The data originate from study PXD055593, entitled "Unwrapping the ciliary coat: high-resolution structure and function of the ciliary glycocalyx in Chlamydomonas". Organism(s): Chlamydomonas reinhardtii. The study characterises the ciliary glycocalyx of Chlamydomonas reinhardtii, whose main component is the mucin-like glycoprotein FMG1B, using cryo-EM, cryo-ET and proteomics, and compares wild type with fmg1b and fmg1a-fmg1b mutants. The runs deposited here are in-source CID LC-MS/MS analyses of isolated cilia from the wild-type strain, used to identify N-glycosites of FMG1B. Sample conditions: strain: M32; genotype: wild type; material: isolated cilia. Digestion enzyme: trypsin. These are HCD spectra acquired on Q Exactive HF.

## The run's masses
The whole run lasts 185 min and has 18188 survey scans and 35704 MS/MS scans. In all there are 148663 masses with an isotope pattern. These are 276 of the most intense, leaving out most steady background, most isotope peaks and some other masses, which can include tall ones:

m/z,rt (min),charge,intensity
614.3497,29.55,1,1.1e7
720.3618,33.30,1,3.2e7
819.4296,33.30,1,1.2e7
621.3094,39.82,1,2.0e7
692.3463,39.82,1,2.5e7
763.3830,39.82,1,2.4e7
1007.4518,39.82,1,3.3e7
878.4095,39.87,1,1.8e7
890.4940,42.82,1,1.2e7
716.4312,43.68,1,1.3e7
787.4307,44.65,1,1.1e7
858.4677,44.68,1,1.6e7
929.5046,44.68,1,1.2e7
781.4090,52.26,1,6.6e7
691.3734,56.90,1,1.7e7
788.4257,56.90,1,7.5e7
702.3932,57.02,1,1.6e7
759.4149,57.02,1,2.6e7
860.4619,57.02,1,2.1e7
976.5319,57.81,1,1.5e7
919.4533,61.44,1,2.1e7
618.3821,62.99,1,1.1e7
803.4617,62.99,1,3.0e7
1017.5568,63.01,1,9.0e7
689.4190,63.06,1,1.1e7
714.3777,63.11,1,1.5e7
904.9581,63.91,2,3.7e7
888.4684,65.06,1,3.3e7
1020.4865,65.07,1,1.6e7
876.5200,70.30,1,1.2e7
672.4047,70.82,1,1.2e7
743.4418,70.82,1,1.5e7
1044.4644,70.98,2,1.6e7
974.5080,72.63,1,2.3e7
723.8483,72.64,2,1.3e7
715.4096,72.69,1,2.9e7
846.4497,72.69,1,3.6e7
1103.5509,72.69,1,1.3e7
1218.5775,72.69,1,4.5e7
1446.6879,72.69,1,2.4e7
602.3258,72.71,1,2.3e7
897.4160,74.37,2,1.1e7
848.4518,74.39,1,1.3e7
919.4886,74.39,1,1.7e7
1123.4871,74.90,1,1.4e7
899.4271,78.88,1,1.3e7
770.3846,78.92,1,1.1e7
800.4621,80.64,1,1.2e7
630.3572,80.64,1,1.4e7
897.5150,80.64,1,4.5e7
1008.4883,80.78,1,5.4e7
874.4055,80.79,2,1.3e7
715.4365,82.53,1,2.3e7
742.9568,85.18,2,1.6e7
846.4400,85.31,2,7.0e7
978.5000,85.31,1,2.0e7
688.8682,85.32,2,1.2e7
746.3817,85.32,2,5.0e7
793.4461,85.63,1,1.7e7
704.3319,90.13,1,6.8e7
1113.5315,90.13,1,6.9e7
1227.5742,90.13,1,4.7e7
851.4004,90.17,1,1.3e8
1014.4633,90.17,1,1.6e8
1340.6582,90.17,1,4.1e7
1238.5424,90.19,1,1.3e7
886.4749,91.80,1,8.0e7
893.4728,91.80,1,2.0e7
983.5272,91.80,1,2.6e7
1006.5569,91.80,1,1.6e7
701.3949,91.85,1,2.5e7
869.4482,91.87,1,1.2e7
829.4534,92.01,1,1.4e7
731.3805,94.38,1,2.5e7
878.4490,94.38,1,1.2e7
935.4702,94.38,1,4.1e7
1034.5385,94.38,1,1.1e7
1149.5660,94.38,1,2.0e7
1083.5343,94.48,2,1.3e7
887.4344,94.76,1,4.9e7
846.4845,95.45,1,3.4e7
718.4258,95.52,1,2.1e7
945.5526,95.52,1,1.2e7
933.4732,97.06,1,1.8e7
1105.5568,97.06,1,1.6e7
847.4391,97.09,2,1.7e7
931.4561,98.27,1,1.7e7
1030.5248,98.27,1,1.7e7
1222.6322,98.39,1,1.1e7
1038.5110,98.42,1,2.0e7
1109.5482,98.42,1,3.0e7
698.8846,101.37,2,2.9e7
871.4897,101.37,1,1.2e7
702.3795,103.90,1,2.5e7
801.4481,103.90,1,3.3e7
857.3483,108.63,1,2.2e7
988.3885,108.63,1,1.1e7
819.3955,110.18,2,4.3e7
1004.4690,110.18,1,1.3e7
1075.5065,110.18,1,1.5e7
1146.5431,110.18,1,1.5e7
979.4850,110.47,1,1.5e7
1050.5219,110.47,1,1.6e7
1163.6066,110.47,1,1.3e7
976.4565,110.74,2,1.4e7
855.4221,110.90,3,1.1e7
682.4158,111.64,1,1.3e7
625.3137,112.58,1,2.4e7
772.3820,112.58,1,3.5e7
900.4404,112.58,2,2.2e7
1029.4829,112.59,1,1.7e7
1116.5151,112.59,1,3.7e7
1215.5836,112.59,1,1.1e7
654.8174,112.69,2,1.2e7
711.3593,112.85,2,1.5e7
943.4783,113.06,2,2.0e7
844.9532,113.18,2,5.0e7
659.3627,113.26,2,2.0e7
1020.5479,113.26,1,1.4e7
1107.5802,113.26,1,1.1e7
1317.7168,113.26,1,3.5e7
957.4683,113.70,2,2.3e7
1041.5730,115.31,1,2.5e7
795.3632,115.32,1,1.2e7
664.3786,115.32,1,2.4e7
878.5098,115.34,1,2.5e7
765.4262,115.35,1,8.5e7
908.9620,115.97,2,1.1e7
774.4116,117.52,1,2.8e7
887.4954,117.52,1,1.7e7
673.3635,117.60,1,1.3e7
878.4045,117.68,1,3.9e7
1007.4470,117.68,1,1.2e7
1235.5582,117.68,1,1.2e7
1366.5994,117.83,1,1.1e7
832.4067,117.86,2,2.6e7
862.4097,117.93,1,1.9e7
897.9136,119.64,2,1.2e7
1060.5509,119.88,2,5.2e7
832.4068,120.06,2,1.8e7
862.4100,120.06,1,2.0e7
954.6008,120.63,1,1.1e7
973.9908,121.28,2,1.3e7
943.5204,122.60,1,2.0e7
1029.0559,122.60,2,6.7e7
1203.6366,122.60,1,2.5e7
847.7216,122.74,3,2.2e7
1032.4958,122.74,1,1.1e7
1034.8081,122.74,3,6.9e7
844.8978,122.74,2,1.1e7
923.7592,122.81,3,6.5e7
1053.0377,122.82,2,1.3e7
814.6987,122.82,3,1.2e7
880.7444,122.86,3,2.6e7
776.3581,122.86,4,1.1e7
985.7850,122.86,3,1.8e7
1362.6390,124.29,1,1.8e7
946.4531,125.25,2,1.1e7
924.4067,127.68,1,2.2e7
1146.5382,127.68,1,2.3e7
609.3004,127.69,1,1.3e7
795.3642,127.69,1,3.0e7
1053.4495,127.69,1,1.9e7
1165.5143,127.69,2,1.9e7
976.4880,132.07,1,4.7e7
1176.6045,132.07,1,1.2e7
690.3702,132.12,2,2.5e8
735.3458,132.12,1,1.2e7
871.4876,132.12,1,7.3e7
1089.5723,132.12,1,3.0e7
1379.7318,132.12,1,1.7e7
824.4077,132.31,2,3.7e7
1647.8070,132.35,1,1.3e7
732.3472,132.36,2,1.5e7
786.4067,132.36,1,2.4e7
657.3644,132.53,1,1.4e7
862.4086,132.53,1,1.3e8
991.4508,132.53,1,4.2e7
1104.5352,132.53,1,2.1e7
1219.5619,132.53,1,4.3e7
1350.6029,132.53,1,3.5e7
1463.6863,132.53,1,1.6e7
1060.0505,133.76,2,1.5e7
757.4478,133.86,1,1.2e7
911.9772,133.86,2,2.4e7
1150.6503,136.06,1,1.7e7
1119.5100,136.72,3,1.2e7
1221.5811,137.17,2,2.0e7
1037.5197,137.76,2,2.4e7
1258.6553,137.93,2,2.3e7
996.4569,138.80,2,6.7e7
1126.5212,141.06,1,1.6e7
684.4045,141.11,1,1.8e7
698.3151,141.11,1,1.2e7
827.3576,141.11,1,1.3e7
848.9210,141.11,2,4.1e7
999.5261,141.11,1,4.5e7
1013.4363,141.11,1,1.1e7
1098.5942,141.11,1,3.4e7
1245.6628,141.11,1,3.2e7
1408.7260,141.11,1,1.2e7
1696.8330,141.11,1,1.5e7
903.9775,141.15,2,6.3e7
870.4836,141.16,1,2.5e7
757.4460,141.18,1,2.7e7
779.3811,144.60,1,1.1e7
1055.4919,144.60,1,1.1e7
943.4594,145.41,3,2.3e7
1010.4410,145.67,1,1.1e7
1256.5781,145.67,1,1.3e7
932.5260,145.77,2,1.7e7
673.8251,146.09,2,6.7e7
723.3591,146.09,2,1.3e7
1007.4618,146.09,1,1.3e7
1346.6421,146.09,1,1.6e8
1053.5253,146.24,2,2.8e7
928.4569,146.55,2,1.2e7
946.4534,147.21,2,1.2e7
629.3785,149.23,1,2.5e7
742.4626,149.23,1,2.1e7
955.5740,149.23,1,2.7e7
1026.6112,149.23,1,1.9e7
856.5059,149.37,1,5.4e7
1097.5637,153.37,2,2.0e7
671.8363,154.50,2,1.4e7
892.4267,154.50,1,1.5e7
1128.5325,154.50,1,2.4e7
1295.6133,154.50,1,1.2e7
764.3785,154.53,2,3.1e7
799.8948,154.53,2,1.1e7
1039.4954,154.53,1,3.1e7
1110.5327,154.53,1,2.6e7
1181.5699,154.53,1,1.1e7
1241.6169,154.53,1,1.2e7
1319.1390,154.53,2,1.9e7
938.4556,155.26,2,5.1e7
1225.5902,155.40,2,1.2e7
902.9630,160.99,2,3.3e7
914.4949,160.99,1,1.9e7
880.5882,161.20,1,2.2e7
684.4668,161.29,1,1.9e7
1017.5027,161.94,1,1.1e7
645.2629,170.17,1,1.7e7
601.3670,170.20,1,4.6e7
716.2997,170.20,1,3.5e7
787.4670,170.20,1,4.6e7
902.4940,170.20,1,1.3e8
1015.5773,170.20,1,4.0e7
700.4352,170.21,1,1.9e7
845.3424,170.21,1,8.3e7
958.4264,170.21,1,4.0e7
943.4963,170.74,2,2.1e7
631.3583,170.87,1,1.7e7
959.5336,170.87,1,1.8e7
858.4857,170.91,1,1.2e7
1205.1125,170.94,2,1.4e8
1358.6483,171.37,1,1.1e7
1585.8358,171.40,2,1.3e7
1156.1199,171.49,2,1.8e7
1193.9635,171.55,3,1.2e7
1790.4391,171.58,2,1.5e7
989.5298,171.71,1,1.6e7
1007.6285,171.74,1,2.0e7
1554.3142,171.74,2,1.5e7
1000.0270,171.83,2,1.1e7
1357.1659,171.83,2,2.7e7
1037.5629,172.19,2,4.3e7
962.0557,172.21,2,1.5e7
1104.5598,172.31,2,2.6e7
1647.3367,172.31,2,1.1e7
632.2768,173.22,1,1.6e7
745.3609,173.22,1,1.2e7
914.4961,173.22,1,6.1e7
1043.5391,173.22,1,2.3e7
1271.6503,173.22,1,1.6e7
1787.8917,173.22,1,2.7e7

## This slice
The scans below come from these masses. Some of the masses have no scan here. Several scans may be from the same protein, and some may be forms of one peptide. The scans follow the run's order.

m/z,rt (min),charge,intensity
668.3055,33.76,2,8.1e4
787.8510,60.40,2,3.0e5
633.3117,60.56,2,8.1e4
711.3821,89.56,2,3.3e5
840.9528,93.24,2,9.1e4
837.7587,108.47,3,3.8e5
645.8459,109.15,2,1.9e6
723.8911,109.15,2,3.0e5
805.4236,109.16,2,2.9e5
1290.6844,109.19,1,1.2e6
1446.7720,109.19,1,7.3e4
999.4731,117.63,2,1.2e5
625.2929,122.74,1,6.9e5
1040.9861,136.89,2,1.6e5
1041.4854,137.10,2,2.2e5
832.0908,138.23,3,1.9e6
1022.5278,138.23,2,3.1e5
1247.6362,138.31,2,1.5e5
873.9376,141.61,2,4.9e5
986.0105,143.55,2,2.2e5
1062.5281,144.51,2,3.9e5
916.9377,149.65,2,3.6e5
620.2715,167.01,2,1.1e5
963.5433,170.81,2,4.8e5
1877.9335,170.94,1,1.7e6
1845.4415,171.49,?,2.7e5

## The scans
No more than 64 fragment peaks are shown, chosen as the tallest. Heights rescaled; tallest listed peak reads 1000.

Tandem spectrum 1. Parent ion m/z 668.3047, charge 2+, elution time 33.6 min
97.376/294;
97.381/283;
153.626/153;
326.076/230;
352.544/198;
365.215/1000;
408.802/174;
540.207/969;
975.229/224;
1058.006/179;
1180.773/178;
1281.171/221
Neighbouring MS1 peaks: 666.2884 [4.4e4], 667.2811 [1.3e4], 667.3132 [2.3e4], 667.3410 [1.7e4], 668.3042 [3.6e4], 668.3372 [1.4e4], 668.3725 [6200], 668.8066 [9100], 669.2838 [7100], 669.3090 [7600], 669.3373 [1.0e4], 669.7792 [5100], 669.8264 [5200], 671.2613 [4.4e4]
Hits:
#1 NEDM(+15.99)LSHQFAK (confidence 60%)
From: EF-hand domain-containing protein (CHLRE_02g141700v5, A0A2K3E450), if the peptide is right
Peak identities: 365.22: y3

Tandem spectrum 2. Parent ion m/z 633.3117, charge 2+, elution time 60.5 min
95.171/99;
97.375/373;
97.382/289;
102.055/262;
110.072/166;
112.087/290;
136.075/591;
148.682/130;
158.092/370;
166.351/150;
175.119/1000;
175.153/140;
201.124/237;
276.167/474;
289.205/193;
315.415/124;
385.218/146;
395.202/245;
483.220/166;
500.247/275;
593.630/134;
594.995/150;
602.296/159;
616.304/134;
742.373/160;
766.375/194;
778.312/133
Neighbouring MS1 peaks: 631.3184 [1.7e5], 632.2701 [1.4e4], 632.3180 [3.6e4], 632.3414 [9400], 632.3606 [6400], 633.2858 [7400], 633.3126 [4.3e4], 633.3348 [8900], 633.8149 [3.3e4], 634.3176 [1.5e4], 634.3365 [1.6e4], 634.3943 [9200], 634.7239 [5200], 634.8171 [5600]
Hits:
#1 RLDDIEEGYR (confidence 99%)
From: Flagellar associated protein (CHLRE_09g387689v5, A0A2K3DDV4)
Peak identities: 175.12: y1, 395.20: y3, 766.38: y6, 385.22: b3, 500.25: b4, 742.37: b6, 158.09: y1-NH3, 483.22: b4-NH3, 102.06: immonium E, 112.09: immonium R-NH3, 136.08: immonium Y

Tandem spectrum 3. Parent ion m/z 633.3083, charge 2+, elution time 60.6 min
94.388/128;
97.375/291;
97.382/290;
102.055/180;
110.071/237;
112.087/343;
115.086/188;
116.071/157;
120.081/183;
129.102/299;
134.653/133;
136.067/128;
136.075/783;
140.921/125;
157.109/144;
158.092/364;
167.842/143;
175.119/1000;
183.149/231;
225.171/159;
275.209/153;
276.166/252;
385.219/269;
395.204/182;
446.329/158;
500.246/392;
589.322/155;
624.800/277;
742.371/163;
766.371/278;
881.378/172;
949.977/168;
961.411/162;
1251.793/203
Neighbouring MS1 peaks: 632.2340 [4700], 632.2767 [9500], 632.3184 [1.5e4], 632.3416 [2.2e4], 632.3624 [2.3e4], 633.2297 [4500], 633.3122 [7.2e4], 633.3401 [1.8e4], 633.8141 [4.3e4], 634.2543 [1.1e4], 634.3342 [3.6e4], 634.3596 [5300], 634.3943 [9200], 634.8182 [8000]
Same precursor as scan 2 and at about the same time. Shared peaks include scan 2's b3, b4, b6, y1, y3 and y6.
Hits:
#1 RLDDIEEGYR (confidence 99%)
From: Flagellar associated protein (CHLRE_09g387689v5, A0A2K3DDV4)
Peak identities: 175.12: y1, 395.20: y3, 766.37: y6, 385.22: b3, 500.25: b4, 742.37: b6, 157.11: y1-H2O, 158.09: y1-NH3, 624.80: precursor-NH3^2+, 102.06: immonium E, 112.09: immonium R-NH3, 136.08: immonium Y

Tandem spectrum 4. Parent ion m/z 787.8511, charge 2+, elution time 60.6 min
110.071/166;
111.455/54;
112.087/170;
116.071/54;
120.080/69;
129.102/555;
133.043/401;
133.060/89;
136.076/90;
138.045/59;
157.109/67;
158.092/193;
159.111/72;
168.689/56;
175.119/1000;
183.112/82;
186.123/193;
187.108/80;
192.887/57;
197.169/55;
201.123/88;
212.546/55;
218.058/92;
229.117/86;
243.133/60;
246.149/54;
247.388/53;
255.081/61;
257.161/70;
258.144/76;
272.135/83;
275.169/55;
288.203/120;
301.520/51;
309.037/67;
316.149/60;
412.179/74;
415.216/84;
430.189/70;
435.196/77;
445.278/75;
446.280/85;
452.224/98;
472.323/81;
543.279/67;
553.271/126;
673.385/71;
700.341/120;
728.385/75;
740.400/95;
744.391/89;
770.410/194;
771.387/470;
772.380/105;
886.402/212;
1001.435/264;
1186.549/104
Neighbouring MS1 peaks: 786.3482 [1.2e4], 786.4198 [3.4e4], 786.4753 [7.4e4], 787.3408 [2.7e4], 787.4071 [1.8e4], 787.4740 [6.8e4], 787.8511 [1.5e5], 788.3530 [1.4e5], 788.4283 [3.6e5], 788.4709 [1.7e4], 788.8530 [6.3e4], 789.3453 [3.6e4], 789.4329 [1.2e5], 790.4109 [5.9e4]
Hits:
#1 LDC(+57.02)GKDDAFTYNR (confidence 99%)
From: Uncharacterized protein (CHLRE_02g144450v5, A8J0T8)
Peak identities: 175.12: y1, 452.22: y3, 553.27: y4, 700.34: y5, 886.40: y7, 1001.44: y8, 1186.55: y10, 229.12: b2, 157.11: y1-H2O, 158.09: y1-NH3, 272.14: y2-NH3, 435.20: y3-NH3, 201.12: a2, 186.12: internal GK, 218.06: internal C(+57.02)G, 430.19: internal KDDA, 112.09: immonium R-NH3, 120.08: immonium F, 133.04: immonium C(cam), 136.08: immonium Y

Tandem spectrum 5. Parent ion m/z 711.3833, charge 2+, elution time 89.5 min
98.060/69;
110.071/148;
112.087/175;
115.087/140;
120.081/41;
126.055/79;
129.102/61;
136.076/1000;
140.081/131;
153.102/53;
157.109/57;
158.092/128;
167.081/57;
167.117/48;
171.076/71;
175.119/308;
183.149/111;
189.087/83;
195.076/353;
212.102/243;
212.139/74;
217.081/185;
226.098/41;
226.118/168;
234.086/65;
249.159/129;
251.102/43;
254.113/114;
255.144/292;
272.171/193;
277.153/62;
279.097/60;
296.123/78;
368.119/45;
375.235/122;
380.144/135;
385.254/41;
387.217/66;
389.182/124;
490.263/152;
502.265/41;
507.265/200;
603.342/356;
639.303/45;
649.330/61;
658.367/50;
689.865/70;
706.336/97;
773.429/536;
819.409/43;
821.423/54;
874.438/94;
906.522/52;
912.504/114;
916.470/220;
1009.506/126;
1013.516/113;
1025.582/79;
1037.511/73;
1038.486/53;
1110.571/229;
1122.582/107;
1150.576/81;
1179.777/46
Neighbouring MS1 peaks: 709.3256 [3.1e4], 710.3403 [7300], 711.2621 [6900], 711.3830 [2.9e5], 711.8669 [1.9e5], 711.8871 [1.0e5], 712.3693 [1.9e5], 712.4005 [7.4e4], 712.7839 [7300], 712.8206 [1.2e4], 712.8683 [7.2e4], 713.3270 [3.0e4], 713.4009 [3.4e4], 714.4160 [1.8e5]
Hits:
#1 TDYLRPQYLPR (confidence 99%)
From: Uncharacterized protein (CHLRE_12g496100v5, A8JGP1)
Peak identities: 175.12: y1, 272.17: y2, 385.25: y3, 773.43: y6, 387.22: y6^2+, 603.34: y9^2+, 217.08: b2, 380.14: b3, 649.33: b5, 874.44: b7, 1037.51: b8, 1150.58: b9, 157.11: y1-H2O, 158.09: y1-NH3, 255.14: y2-NH3, 912.50: y7-NH3, 1025.58: y8-NH3, 189.09: a2, 1009.51: a8, 226.12: internal PQ, 249.16: internal YL-CO, 251.10: internal DY-CO, 277.15: internal YL, 279.10: internal DY, 389.18: internal PQY, 502.27: internal PQYL, 112.09: immonium R-NH3, 136.08: immonium Y
Probable second peptide in the scan: NPTPPPITDDLSR (2+, m/z 711.86): 212.10: b2, 375.24: y3, 490.26: y4, 706.34: y6, 916.47: y8, 1110.57: y10

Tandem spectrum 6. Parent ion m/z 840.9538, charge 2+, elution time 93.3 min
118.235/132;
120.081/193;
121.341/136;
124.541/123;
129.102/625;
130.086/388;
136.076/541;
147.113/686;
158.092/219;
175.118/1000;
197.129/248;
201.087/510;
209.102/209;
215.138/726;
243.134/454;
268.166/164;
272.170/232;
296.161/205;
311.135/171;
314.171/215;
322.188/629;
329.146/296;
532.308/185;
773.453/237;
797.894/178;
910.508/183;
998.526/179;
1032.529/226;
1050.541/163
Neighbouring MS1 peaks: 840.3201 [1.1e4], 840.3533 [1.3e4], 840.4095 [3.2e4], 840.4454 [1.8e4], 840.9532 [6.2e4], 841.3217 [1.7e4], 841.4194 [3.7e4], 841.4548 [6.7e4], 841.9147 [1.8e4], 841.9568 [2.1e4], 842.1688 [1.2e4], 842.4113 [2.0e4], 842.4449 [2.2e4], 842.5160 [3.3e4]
Hits:
#1 ELAEQLSHAAVANSIK (confidence 90%)
From: Phospholipid-transporting ATPase (CHLRE_12g536000v5, A0A2K3D560)
Peak identities: 147.11: y1, 532.31: y5, 773.45: y8, 910.51: y9, 243.13: b2, 314.17: b3, 129.10: y1-H2O, 130.09: y1-NH3, 296.16: b3-H2O, 215.14: a2, 311.14: internal AEQ-H2O, 329.15: internal AEQ

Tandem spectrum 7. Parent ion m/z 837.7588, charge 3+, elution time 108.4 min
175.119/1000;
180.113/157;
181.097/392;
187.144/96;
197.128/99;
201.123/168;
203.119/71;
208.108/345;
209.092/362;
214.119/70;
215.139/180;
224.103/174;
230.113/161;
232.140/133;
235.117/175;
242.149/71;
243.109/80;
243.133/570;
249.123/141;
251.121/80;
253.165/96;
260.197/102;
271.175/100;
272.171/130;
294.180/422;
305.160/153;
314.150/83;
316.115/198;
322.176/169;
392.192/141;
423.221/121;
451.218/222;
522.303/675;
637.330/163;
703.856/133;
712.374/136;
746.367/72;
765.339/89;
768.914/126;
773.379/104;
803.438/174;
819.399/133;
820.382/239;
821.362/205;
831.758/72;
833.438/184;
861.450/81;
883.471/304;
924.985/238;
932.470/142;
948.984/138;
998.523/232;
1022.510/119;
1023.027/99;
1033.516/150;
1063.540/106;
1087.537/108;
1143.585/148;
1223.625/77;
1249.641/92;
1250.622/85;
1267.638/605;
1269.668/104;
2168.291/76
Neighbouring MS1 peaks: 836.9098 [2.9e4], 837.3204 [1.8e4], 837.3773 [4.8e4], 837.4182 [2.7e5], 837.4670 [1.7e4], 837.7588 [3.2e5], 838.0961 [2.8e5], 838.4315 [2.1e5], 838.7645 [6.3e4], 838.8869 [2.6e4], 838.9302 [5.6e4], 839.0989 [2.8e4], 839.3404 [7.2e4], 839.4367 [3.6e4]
Hits:
#1 QPLEFMTQIRPHTETTNQALR (confidence 90%)
From: Uncharacterized protein (CHLRE_02g144450v5, A8J0T8)
Peak identities: 175.12: y1, 803.44: y7, 932.47: y8, 1033.52: y9, 1267.64: y11, 712.37: y12^2+, 768.91: y13^2+, 883.47: y15^2+, 948.98: y16^2+, 1022.51: y17^2+, 1143.59: y19^2+, 746.37: b6, 271.18: y2-NH3, 1249.64: y11-H2O, 1250.62: y11-NH3, 703.86: y12-NH3^2+, 208.11: b2-H2O, 209.09: b2-NH3, 322.18: b3-NH3, 451.22: b4-NH3, 831.76: precursor-H2O^3+

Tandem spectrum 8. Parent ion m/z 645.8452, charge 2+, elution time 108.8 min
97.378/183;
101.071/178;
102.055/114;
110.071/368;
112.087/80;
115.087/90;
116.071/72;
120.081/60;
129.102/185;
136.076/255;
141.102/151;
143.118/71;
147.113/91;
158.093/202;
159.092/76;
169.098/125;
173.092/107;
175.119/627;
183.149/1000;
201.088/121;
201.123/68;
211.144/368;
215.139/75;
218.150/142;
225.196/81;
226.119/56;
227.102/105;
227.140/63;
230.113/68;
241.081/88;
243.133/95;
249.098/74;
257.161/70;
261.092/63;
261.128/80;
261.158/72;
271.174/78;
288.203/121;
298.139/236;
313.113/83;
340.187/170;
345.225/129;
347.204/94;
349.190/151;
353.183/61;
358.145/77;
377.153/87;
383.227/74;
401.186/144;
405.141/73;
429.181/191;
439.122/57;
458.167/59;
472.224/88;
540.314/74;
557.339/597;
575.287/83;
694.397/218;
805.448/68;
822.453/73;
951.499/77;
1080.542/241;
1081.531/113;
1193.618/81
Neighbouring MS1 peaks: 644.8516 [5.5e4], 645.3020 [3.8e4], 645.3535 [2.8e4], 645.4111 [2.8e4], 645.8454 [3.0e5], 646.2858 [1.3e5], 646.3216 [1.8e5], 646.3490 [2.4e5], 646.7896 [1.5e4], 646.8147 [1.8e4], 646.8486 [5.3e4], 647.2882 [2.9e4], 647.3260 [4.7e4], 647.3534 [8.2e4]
Hits:
#1 PIEEQHPITAR (confidence 99%)
From: Uncharacterized protein (CHLRE_02g144450v5, A8J0T8)
Peak identities: 175.12: y1, 347.20: y3, 557.34: y5, 694.40: y6, 822.45: y7, 951.50: y8, 1080.54: y9, 1193.62: y10, 211.14: b2, 340.19: b3, 158.09: y1-NH3, 540.31: y5-NH3, 183.15: a2, 173.09: internal TA, 215.14: internal IT, 243.13: internal IE, 383.23: internal PITA, 101.07: immonium Q, 102.06: immonium E, 110.07: immonium H, 112.09: immonium R-NH3

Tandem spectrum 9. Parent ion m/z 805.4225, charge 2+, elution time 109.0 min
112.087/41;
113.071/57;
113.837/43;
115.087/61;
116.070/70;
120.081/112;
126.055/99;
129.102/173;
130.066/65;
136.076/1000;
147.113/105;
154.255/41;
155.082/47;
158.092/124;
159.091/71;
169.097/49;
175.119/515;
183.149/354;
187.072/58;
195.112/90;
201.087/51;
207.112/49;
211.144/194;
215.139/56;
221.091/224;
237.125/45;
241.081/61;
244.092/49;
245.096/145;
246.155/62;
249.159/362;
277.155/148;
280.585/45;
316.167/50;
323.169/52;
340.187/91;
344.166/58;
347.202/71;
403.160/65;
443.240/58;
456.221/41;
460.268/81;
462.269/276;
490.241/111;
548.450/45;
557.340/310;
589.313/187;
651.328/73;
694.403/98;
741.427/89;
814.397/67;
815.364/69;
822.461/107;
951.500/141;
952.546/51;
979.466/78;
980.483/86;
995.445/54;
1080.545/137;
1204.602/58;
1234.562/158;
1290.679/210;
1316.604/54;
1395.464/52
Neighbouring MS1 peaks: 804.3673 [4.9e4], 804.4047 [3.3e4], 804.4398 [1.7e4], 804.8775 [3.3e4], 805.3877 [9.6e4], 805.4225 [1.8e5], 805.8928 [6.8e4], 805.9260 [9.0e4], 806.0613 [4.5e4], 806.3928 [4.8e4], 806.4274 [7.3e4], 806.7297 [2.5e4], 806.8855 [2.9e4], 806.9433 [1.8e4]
Relative to scan 8, this peptide measures about 319.15 Da heavier. The two peak together, so the shorter may have broken off the longer in the ion source. Shared peaks include scan 8's y1, y3, y5, y6, y7, y8 and y9.
Hits:
#1 YGVPIEEQHPITAR (confidence 99%)
From: Uncharacterized protein (CHLRE_02g144450v5, A8J0T8)
Peak identities: 175.12: y1, 246.16: y2, 347.20: y3, 557.34: y5, 694.40: y6, 822.46: y7, 951.50: y8, 1080.55: y9, 1290.68: y11, 221.09: b2, 158.09: y1-NH3, 340.19: internal PIE, 112.09: immonium R-NH3, 136.08: immonium Y

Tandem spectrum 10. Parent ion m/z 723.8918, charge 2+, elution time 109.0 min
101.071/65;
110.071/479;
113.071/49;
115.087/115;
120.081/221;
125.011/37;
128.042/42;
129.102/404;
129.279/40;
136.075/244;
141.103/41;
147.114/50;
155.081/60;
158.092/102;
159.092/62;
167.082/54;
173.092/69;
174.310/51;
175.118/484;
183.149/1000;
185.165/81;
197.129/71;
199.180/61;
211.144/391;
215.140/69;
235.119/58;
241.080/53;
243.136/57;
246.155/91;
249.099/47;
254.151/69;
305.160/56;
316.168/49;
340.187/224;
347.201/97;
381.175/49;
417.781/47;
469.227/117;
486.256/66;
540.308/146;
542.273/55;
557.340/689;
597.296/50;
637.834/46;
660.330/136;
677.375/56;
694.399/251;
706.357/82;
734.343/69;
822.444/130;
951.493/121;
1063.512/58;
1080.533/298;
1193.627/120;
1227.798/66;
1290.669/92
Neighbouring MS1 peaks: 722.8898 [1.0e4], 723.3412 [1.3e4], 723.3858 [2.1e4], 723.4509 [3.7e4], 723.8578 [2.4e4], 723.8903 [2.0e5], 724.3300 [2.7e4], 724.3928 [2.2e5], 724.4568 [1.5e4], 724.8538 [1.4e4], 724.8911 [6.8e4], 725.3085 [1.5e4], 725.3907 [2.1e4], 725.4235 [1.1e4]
Against scan 8, the neutral mass is about 156.09 Da heavier. The two peak together, so the shorter may have broken off the longer in the ion source. Recurring here: that scan's y1, y3, y5, y6, y7, y8, y9 and y10.
Hits:
#1 GVPIEEQHPITAR (confidence 99%)
From: Uncharacterized protein (CHLRE_02g144450v5, A8J0T8)
Peak identities: 175.12: y1, 246.16: y2, 347.20: y3, 557.34: y5, 694.40: y6, 822.44: y7, 951.49: y8, 1080.53: y9, 1193.63: y10, 1290.67: y11, 254.15: b3, 158.09: y1-NH3, 540.31: y5-NH3, 677.38: y6-NH3, 1063.51: y9-NH3, 542.27: b10-NH3^2+, 129.10: a2, 155.08: internal TA-H2O, 173.09: internal TA, 183.15: internal PI-CO, 197.13: internal VP, 211.14: internal PI, 215.14: internal IT, 235.12: internal HP, 340.19: internal PIE, 469.23: internal PIEE, 734.34: internal PIEEQH, 101.07: immonium Q, 110.07: immonium H

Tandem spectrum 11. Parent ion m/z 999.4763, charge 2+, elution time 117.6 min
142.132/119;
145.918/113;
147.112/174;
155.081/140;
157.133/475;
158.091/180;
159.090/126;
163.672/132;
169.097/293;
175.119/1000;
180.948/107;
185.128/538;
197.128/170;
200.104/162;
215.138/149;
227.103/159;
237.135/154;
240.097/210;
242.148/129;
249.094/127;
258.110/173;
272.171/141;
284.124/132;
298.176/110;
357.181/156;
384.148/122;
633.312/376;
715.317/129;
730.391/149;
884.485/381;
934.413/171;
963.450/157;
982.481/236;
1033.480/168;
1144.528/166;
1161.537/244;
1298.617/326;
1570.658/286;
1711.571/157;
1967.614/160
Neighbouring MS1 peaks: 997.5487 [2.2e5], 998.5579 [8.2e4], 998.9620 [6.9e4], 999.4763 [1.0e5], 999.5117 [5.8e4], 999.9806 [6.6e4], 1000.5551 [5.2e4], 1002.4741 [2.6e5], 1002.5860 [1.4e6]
Hits:
#1 LTEQEVHQVWDC(+57.02)VAQR (confidence 90%)
From: Flagellar associated protein (CHLRE_09g387689v5, A0A2K3DDV4)
Peak identities: 175.12: y1, 633.31: y5, 934.41: y7, 1033.48: y8, 1161.54: y9, 1298.62: y10, 215.14: b2, 158.09: y1-NH3, 357.18: y3-NH3, 1144.53: y9-NH3, 197.13: b2-H2O, 159.09: immonium W

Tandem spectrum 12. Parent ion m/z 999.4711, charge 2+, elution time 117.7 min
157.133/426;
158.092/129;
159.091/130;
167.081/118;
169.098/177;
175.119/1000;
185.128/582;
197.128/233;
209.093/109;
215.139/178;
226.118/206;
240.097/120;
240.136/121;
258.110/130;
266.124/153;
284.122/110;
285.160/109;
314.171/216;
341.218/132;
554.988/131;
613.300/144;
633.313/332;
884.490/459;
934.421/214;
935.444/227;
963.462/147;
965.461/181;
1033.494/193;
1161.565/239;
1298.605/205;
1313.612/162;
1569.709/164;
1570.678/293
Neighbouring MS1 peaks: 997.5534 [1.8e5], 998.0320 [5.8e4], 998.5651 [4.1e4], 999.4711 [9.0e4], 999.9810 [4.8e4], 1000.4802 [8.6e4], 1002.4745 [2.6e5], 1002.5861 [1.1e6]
The same precursor as scan 11 and at about the same time. Recurring here: scan 11's b2, y1, y5, y7, y8 and y10.
Hits:
#1 LTEQEVHQVWDC(+57.02)VAQR (confidence 90%)
From: Flagellar associated protein (CHLRE_09g387689v5, A0A2K3DDV4)
Peak identities: 175.12: y1, 633.31: y5, 934.42: y7, 1033.49: y8, 1298.61: y10, 215.14: b2, 965.46: b8, 158.09: y1-NH3, 197.13: b2-H2O, 240.10: internal EQ-H2O, 258.11: internal EQ, 266.12: internal HQ, 159.09: immonium W

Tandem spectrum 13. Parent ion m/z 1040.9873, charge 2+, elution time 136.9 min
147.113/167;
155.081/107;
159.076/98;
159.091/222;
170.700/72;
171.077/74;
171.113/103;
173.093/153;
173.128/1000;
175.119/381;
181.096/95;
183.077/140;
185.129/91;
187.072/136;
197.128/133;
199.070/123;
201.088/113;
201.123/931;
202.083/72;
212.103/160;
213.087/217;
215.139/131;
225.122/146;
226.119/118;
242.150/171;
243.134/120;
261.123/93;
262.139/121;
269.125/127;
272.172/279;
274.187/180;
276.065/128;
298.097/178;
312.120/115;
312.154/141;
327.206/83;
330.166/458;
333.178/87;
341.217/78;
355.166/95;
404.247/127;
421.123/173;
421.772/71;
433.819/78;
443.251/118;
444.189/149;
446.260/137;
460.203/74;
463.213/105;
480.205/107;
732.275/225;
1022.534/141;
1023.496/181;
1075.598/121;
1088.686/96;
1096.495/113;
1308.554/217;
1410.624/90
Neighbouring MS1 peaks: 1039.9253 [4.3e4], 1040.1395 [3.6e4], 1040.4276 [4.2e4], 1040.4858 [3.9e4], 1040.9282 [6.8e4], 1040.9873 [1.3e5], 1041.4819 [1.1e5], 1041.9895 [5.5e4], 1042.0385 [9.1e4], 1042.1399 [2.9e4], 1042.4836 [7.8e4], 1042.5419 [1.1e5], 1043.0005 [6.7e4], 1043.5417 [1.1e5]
Hits:
#1 SLEIQTTPDVC(+57.02)MEMLADK (confidence 99%)
From: Intraflagellar transport protein 57 (IFT57, Q2XQY7)
Peak identities: 147.11: y1, 262.14: y2, 333.18: y3, 446.26: y4, 1096.50: y9, 1308.55: y11, 201.12: b2, 330.17: b3, 443.25: b4, 312.15: b3-H2O, 173.13: a2, 421.12: internal C(+57.02)ME

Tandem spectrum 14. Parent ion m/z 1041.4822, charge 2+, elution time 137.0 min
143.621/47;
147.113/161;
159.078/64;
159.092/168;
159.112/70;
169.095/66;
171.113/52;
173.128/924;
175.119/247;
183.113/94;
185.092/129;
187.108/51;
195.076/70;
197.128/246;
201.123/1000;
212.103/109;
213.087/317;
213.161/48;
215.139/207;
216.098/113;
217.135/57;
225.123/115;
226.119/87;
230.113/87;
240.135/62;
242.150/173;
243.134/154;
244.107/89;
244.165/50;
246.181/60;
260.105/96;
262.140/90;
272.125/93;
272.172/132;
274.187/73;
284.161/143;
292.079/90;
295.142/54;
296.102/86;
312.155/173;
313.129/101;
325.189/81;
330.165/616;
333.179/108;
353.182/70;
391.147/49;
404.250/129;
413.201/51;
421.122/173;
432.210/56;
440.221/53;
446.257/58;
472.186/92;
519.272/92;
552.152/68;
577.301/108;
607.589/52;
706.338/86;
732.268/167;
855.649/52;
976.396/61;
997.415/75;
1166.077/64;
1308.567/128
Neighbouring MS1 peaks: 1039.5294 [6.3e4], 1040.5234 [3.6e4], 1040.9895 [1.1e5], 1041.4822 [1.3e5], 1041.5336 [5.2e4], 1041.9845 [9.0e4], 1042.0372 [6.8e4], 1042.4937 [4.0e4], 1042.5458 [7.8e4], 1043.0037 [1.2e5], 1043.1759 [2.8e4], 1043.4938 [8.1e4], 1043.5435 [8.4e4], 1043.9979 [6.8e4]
Hits:
#1 SLEIQTTPDVC(+57.02)MEMLADK isolated at M+1 (confidence 55%)
#2 SLEIQ(+0.98)TTPDVC(+57.02)MEMLADK (confidence 40%)
Deamidation and a 13C precursor both add about 1 Da.
From: Intraflagellar transport protein 57 (IFT57, Q2XQY7)
Peak identities, taking the likeliest candidate: 147.11: y1, 262.14: y2, 333.18: y3, 446.26: y4, 577.30: y5, 706.34: y6, 997.42: y8, 1308.57: y11, 201.12: b2, 330.17: b3, 183.11: b2-H2O, 312.16: b3-H2O, 173.13: a2, 185.09: internal PD-CO, 212.10: internal QT-H2O, 213.09: internal PD, 215.14: internal LE-CO, 225.12: internal LE-H2O, 230.11: internal QT, 242.15: internal IQ, 243.13: internal LE, 260.11: internal VC(+57.02), 292.08: internal C(+57.02)M, 391.15: internal VC(+57.02)M, 413.20: internal TPDV, 421.12: internal C(+57.02)ME, 472.19: internal PDVC(+57.02), 732.27: internal PDVC(+57.02)ME

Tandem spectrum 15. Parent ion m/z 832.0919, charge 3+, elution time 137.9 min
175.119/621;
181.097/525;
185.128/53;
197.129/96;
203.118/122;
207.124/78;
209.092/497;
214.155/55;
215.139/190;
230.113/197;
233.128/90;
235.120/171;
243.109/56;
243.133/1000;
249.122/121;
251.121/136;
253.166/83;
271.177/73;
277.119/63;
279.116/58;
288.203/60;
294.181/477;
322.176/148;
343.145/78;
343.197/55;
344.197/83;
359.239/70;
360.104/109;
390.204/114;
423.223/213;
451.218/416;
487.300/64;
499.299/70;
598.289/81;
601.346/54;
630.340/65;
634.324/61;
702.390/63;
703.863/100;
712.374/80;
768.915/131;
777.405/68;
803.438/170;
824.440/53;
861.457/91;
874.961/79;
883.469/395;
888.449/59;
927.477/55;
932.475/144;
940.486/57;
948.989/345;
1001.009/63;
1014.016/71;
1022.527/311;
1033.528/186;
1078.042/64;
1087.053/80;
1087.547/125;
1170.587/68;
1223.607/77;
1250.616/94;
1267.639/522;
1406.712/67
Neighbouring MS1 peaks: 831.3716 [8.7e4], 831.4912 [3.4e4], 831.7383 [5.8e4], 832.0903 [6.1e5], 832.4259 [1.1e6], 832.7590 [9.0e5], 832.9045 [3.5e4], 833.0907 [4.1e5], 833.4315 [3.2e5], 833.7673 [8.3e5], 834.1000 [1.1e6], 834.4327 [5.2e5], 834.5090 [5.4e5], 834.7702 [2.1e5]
Against scan 7, the neutral mass is about 17.00 Da lighter. Recurring here: that scan's y8, y9, y11, y12^2+, y13^2+, y15^2+, y16^2+ and y17^2+.
Hits:
#1 (-17.03)-QPLEFMTQIRPHTETTNQALR (confidence 99%)
From: Uncharacterized protein (CHLRE_02g144450v5, A8J0T8)
Peak identities: 175.12: y1, 288.20: y2, 359.24: y3, 487.30: y4, 601.35: y5, 702.39: y6, 803.44: y7, 932.48: y8, 1033.53: y9, 1170.59: y10, 1267.64: y11, 634.32: y11^2+, 712.37: y12^2+, 768.92: y13^2+, 883.47: y15^2+, 948.99: y16^2+, 1022.53: y17^2+, 1087.05: y18^2+, 209.09: b2, 322.18: b3, 451.22: b4, 598.29: b5, 271.18: y2-NH3, 1250.62: y11-NH3, 1406.71: y12-NH3, 703.86: y12-NH3^2+, 824.44: y14-NH3^2+, 874.96: y15-NH3^2+, 1014.02: y17-NH3^2+, 1078.04: y18-H2O^2+, 181.10: a2, 294.18: a3, 423.22: a4, 185.13: internal AL, 207.12: internal PH-CO, 215.14: internal LE-CO, 230.11: internal TQ, 235.12: internal PH, 243.11: internal NQ, 243.13: internal LE, 249.12: internal EF-CO, 251.12: internal FM-CO, 277.12: internal EF, 279.12: internal FM, 343.20: internal TQI, 390.20: internal LEF, 499.30: internal TQIR, 1087.55: y18^2+ isotope

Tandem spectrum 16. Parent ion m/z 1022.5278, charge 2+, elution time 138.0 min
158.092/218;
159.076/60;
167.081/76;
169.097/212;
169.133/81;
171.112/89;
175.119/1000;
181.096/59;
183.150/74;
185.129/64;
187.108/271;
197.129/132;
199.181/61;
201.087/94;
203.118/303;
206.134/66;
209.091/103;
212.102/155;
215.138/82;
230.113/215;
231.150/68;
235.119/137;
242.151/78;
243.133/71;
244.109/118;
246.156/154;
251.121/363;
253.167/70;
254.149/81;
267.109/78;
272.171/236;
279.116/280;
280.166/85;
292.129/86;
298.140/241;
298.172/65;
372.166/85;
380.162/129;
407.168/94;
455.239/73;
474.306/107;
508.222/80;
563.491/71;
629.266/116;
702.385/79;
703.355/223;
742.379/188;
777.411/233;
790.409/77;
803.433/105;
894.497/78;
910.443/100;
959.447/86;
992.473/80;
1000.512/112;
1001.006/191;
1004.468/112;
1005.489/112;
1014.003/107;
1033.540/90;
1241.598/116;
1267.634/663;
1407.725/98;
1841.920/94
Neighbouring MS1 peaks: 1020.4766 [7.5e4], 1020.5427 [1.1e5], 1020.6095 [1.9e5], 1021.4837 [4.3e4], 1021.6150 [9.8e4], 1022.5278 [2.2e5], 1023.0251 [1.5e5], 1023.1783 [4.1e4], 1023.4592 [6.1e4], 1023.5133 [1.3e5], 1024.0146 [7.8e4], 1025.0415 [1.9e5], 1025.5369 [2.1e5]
Compared with scan 7, this peptide measures about 467.21 Da lighter. The peaks in common include scan 7's y1, y7 and y11.
Hits:
#1 FMTQIRPHTETTNQALR (confidence 99%)
From: Uncharacterized protein (CHLRE_02g144450v5, A8J0T8)
Peak identities: 175.12: y1, 702.39: y6, 803.43: y7, 1033.54: y9, 1267.63: y11, 279.12: b2, 380.16: b3, 508.22: b4, 777.41: b6, 1241.60: b10, 158.09: y1-NH3, 703.36: y12-H2O^2+, 251.12: a2, 1014.00: precursor-NH3^2+

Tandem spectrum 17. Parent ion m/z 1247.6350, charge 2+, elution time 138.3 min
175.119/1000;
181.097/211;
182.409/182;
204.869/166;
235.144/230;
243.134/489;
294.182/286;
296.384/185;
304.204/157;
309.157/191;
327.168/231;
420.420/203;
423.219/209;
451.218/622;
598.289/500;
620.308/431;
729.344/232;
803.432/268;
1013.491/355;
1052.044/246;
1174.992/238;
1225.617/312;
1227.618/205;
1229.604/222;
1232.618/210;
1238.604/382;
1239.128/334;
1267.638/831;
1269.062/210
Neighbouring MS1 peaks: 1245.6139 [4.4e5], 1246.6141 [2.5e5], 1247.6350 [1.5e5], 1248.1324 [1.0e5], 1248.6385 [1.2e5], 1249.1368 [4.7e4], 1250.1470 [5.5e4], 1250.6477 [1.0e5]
The same neutral mass as scan 15, in a different charge state and at about the same time. Recurring here: scan 15's b4, b5, y1, y7 and y11.
Hits:
#1 (-17.03)-QPLEFMTQIRPHTETTNQALR (confidence 90%)
From: Uncharacterized protein (CHLRE_02g144450v5, A8J0T8)
Peak identities: 175.12: y1, 803.43: y7, 1267.64: y11, 451.22: b4, 598.29: b5, 1227.62: b10, 181.10: a2, 294.18: a3, 243.13: internal LE

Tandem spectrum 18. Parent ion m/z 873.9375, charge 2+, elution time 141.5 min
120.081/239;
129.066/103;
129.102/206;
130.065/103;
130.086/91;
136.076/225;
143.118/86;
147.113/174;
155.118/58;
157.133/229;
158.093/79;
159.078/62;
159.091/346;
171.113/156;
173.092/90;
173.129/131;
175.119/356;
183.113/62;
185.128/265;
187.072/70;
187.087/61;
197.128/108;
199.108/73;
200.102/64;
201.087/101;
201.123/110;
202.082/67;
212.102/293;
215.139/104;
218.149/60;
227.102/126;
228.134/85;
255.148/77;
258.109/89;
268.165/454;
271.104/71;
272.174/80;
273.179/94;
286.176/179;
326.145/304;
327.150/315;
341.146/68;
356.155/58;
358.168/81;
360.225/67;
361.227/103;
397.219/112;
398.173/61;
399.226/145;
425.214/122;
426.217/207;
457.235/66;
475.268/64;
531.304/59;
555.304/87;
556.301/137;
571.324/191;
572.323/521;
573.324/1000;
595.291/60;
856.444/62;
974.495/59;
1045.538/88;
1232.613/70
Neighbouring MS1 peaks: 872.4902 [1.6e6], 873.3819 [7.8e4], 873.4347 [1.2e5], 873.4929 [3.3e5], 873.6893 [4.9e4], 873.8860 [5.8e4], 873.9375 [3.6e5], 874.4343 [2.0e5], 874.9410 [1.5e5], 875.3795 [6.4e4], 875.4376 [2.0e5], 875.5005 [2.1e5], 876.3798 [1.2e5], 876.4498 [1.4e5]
Hits:
#1 VAGWTADATALDAAWAR isolated at M+1 (confidence 55%)
From: Flagellar associated protein (CHLRE_09g387689v5, A0A2K3DDV4), if the peptide is right
Peak identities: 175.12: y1, 974.50: y9, 1045.54: y10, 171.11: b2, 228.13: b3, 158.09: y1-NH3, 143.12: a2, 159.09: immonium W

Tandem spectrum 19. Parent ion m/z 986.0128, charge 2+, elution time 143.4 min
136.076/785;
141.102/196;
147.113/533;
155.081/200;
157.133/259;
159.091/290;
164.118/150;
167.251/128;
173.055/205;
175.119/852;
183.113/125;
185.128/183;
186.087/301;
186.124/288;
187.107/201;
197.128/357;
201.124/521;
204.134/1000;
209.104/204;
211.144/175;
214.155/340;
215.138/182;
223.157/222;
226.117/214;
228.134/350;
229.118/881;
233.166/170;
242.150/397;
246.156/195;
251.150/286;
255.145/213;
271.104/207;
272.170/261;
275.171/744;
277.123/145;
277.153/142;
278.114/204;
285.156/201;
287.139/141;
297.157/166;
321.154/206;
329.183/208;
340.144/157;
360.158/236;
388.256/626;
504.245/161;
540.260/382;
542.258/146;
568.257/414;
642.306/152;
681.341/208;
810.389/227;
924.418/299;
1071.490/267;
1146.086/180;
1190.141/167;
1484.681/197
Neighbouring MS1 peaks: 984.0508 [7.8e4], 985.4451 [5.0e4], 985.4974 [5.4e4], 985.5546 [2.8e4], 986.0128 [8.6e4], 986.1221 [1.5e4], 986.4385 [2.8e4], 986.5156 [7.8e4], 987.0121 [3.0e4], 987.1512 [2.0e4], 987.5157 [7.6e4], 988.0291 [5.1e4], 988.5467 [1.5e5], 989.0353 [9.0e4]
Hits:
#1 VEMAHLENFLDGQVLAGK (confidence 99%)
From: Uncharacterized protein (CHLRE_17g723200v5, A0A2K3CQF5)
Peak identities: 147.11: y1, 204.13: y2, 275.17: y3, 388.26: y4, 229.12: b2, 360.16: b3, 568.26: b5, 681.34: b6, 810.39: b7, 924.42: b8, 1071.49: b9, 1484.68: b13, 186.12: y2-H2O, 187.11: y2-NH3, 201.12: a2, 540.26: a5, 242.15: internal LAG, 285.16: internal GQV, 340.14: internal MAH, 504.25: internal LENF

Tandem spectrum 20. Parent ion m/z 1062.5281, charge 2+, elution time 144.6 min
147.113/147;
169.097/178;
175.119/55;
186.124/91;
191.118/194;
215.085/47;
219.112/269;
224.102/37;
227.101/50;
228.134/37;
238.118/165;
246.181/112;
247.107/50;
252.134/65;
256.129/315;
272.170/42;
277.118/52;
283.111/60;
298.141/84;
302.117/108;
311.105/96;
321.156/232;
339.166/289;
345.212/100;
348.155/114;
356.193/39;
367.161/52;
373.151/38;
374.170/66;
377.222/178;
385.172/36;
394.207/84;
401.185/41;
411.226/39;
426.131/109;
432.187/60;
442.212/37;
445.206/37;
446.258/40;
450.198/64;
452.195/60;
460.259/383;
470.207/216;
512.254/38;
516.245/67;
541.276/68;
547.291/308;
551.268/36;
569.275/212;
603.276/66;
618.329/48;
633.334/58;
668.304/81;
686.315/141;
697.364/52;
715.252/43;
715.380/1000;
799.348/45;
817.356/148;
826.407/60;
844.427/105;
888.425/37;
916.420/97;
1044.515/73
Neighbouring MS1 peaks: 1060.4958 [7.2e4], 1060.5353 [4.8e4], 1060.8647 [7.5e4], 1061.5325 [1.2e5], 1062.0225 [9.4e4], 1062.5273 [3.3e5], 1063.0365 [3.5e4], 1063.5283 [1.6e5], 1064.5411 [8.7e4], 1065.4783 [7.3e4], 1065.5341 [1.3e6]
Hits: no peptide assigned

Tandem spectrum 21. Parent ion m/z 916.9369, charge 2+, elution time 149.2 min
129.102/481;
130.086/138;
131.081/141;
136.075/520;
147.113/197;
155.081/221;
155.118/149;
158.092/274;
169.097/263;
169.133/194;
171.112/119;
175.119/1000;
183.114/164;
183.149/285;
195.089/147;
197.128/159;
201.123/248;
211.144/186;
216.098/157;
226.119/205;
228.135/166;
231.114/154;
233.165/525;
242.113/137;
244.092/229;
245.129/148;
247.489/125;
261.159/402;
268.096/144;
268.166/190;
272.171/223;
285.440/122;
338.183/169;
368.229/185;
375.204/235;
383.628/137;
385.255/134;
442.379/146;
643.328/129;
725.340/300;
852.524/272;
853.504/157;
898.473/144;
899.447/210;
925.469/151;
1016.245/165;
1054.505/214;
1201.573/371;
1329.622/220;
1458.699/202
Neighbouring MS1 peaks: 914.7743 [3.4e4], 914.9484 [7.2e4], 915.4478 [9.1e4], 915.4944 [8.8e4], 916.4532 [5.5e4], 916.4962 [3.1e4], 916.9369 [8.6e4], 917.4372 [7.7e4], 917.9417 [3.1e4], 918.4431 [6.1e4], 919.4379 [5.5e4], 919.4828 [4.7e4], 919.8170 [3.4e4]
Hits:
#1 FLNEQFESLMQQYR (confidence 99%)
From: Intraflagellar transport protein 57 (IFT57, Q2XQY7)
Peak identities: 175.12: y1, 338.18: y2, 725.34: y5, 925.47: y7, 1054.51: y8, 1201.57: y9, 1329.62: y10, 261.16: b2, 375.20: b3, 158.09: y1-NH3, 233.17: a2, 136.08: immonium Y

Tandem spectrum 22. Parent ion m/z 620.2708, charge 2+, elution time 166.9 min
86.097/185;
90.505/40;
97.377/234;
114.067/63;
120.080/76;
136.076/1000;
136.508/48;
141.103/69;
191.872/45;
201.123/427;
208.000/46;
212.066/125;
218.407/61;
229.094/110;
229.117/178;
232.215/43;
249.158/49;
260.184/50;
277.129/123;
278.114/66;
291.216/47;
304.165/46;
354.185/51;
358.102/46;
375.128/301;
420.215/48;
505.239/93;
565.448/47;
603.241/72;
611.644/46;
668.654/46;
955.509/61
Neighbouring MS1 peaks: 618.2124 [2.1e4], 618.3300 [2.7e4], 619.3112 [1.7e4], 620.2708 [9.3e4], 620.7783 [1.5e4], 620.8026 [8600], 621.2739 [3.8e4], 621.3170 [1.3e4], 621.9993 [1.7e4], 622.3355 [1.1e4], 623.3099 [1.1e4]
Hits:
#1 TAGGFADDLGGMGA (confidence 60%)
From: J domain-containing protein (CHLRE_09g389001v5, A0A2K3DDN2), if the peptide is right
Peak identities: 278.11: y3, 505.24: b6, 86.10: immonium L/I, 120.08: immonium F

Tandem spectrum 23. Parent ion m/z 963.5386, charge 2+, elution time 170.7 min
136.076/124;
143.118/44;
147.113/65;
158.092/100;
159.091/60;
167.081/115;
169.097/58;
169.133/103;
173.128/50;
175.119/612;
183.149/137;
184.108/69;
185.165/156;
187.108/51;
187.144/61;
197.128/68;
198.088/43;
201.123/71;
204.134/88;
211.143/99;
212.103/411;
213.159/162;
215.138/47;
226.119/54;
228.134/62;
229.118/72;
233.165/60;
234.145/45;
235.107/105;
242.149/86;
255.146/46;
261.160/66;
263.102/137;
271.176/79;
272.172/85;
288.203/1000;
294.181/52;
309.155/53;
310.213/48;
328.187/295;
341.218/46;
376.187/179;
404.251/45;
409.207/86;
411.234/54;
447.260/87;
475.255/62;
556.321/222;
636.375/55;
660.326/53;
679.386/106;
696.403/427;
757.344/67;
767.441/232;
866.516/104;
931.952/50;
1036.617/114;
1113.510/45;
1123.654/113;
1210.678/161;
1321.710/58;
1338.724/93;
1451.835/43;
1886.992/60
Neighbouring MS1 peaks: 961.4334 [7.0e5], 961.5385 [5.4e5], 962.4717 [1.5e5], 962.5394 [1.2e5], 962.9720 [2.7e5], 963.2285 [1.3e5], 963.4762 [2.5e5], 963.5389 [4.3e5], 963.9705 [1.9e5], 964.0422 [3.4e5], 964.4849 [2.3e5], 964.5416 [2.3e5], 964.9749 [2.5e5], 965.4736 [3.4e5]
Hits:
#1 VLDFLQSSGLVAPPVDLR (confidence 99%)
From: Flagellar associated protein (CHLRE_09g387689v5, A0A2K3DDV4)
Peak identities: 175.12: y1, 288.20: y2, 696.40: y6, 767.44: y7, 866.52: y8, 1036.62: y10, 1123.65: y11, 1210.68: y12, 213.16: b2, 328.19: b3, 475.26: b4, 158.09: y1-NH3, 271.18: y2-NH3, 1321.71: y13-NH3, 185.17: a2, 447.26: a4, 169.10: internal AP, 169.13: internal PV-CO, 197.13: internal PV, 201.12: internal LD-CO, 229.12: internal LD, 233.17: internal FL-CO, 235.11: internal DF-CO, 242.15: internal LQ, 261.16: internal FL, 263.10: internal DF, 294.18: internal PPV, 341.22: internal GLVA, 376.19: internal LDF, 409.21: internal PPVD

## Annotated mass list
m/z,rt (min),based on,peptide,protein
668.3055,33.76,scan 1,NEDM(+15.99)LSHQFAK (uncertain),"EF-hand domain-containing protein (A0A2K3E450), if the peptide is right"
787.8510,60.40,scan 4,LDC(+57.02)GKDDAFTYNR,Uncharacterized protein (A8J0T8)
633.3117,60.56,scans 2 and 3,RLDDIEEGYR,Flagellar associated protein (A0A2K3DDV4)
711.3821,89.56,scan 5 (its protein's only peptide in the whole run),TDYLRPQYLPR,Uncharacterized protein (A8JGP1) (rests on one peptide)
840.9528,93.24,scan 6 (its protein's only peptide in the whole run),ELAEQLSHAAVANSIK,Phospholipid-transporting ATPase (A0A2K3D560) (rests on one peptide)
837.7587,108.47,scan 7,QPLEFMTQIRPHTETTNQALR,Uncharacterized protein (A8J0T8)
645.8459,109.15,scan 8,PIEEQHPITAR,Uncharacterized protein (A8J0T8)
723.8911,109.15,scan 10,GVPIEEQHPITAR,Uncharacterized protein (A8J0T8)
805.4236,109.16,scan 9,YGVPIEEQHPITAR,Uncharacterized protein (A8J0T8)
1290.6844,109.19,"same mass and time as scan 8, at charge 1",PIEEQHPITAR,Uncharacterized protein (A8J0T8)
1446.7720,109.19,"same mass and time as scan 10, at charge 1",GVPIEEQHPITAR,Uncharacterized protein (A8J0T8)
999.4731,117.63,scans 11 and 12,LTEQEVHQVWDC(+57.02)VAQR,Flagellar associated protein (A0A2K3DDV4)
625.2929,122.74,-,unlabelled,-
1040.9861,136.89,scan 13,SLEIQTTPDVC(+57.02)MEMLADK,IFT57
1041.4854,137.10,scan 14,SLEIQTTPDVC(+57.02)MEMLADK isolated at M+1 (uncertain),IFT57
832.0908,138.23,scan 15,(-17.03)-QPLEFMTQIRPHTETTNQALR,Uncharacterized protein (A8J0T8)
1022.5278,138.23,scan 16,FMTQIRPHTETTNQALR,Uncharacterized protein (A8J0T8)
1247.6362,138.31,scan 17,(-17.03)-QPLEFMTQIRPHTETTNQALR,Uncharacterized protein (A8J0T8)
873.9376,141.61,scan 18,VAGWTADATALDAAWAR isolated at M+1 (uncertain),"Flagellar associated protein (A0A2K3DDV4), if the peptide is right"
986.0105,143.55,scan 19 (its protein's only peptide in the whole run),VEMAHLENFLDGQVLAGK,Uncharacterized protein (A0A2K3CQF5) (rests on one peptide)
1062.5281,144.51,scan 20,unlabelled,-
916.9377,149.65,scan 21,FLNEQFESLMQQYR,IFT57
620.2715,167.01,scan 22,TAGGFADDLGGMGA (uncertain),"J domain-containing protein (A0A2K3DDN2), if the peptide is right"
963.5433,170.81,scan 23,VLDFLQSSGLVAPPVDLR,Flagellar associated protein (A0A2K3DDV4)
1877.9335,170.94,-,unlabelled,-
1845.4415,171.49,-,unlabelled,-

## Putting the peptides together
- Scans 2, 3, 11, 12 and 23: 3 peptides of Flagellar associated protein (CHLRE_09g387689v5, A0A2K3DDV4). These scans cover residues 170-185, 524-533 and 1131-1148 of its 1638 residues. Scan 18 may belong here too.
- Scans 4, 7, 8, 9, 10, 15, 16 and 17: 6 peptides of Uncharacterized protein (CHLRE_02g144450v5, A8J0T8). These scans cover residues 16-28, 96-109 and 115-135 of its 196 residues.
- Scans 13, 14 and 21: 2 peptides of Intraflagellar transport protein 57 (IFT57, Q2XQY7). These scans cover residues 65-82 and 351-364 of its 469 residues.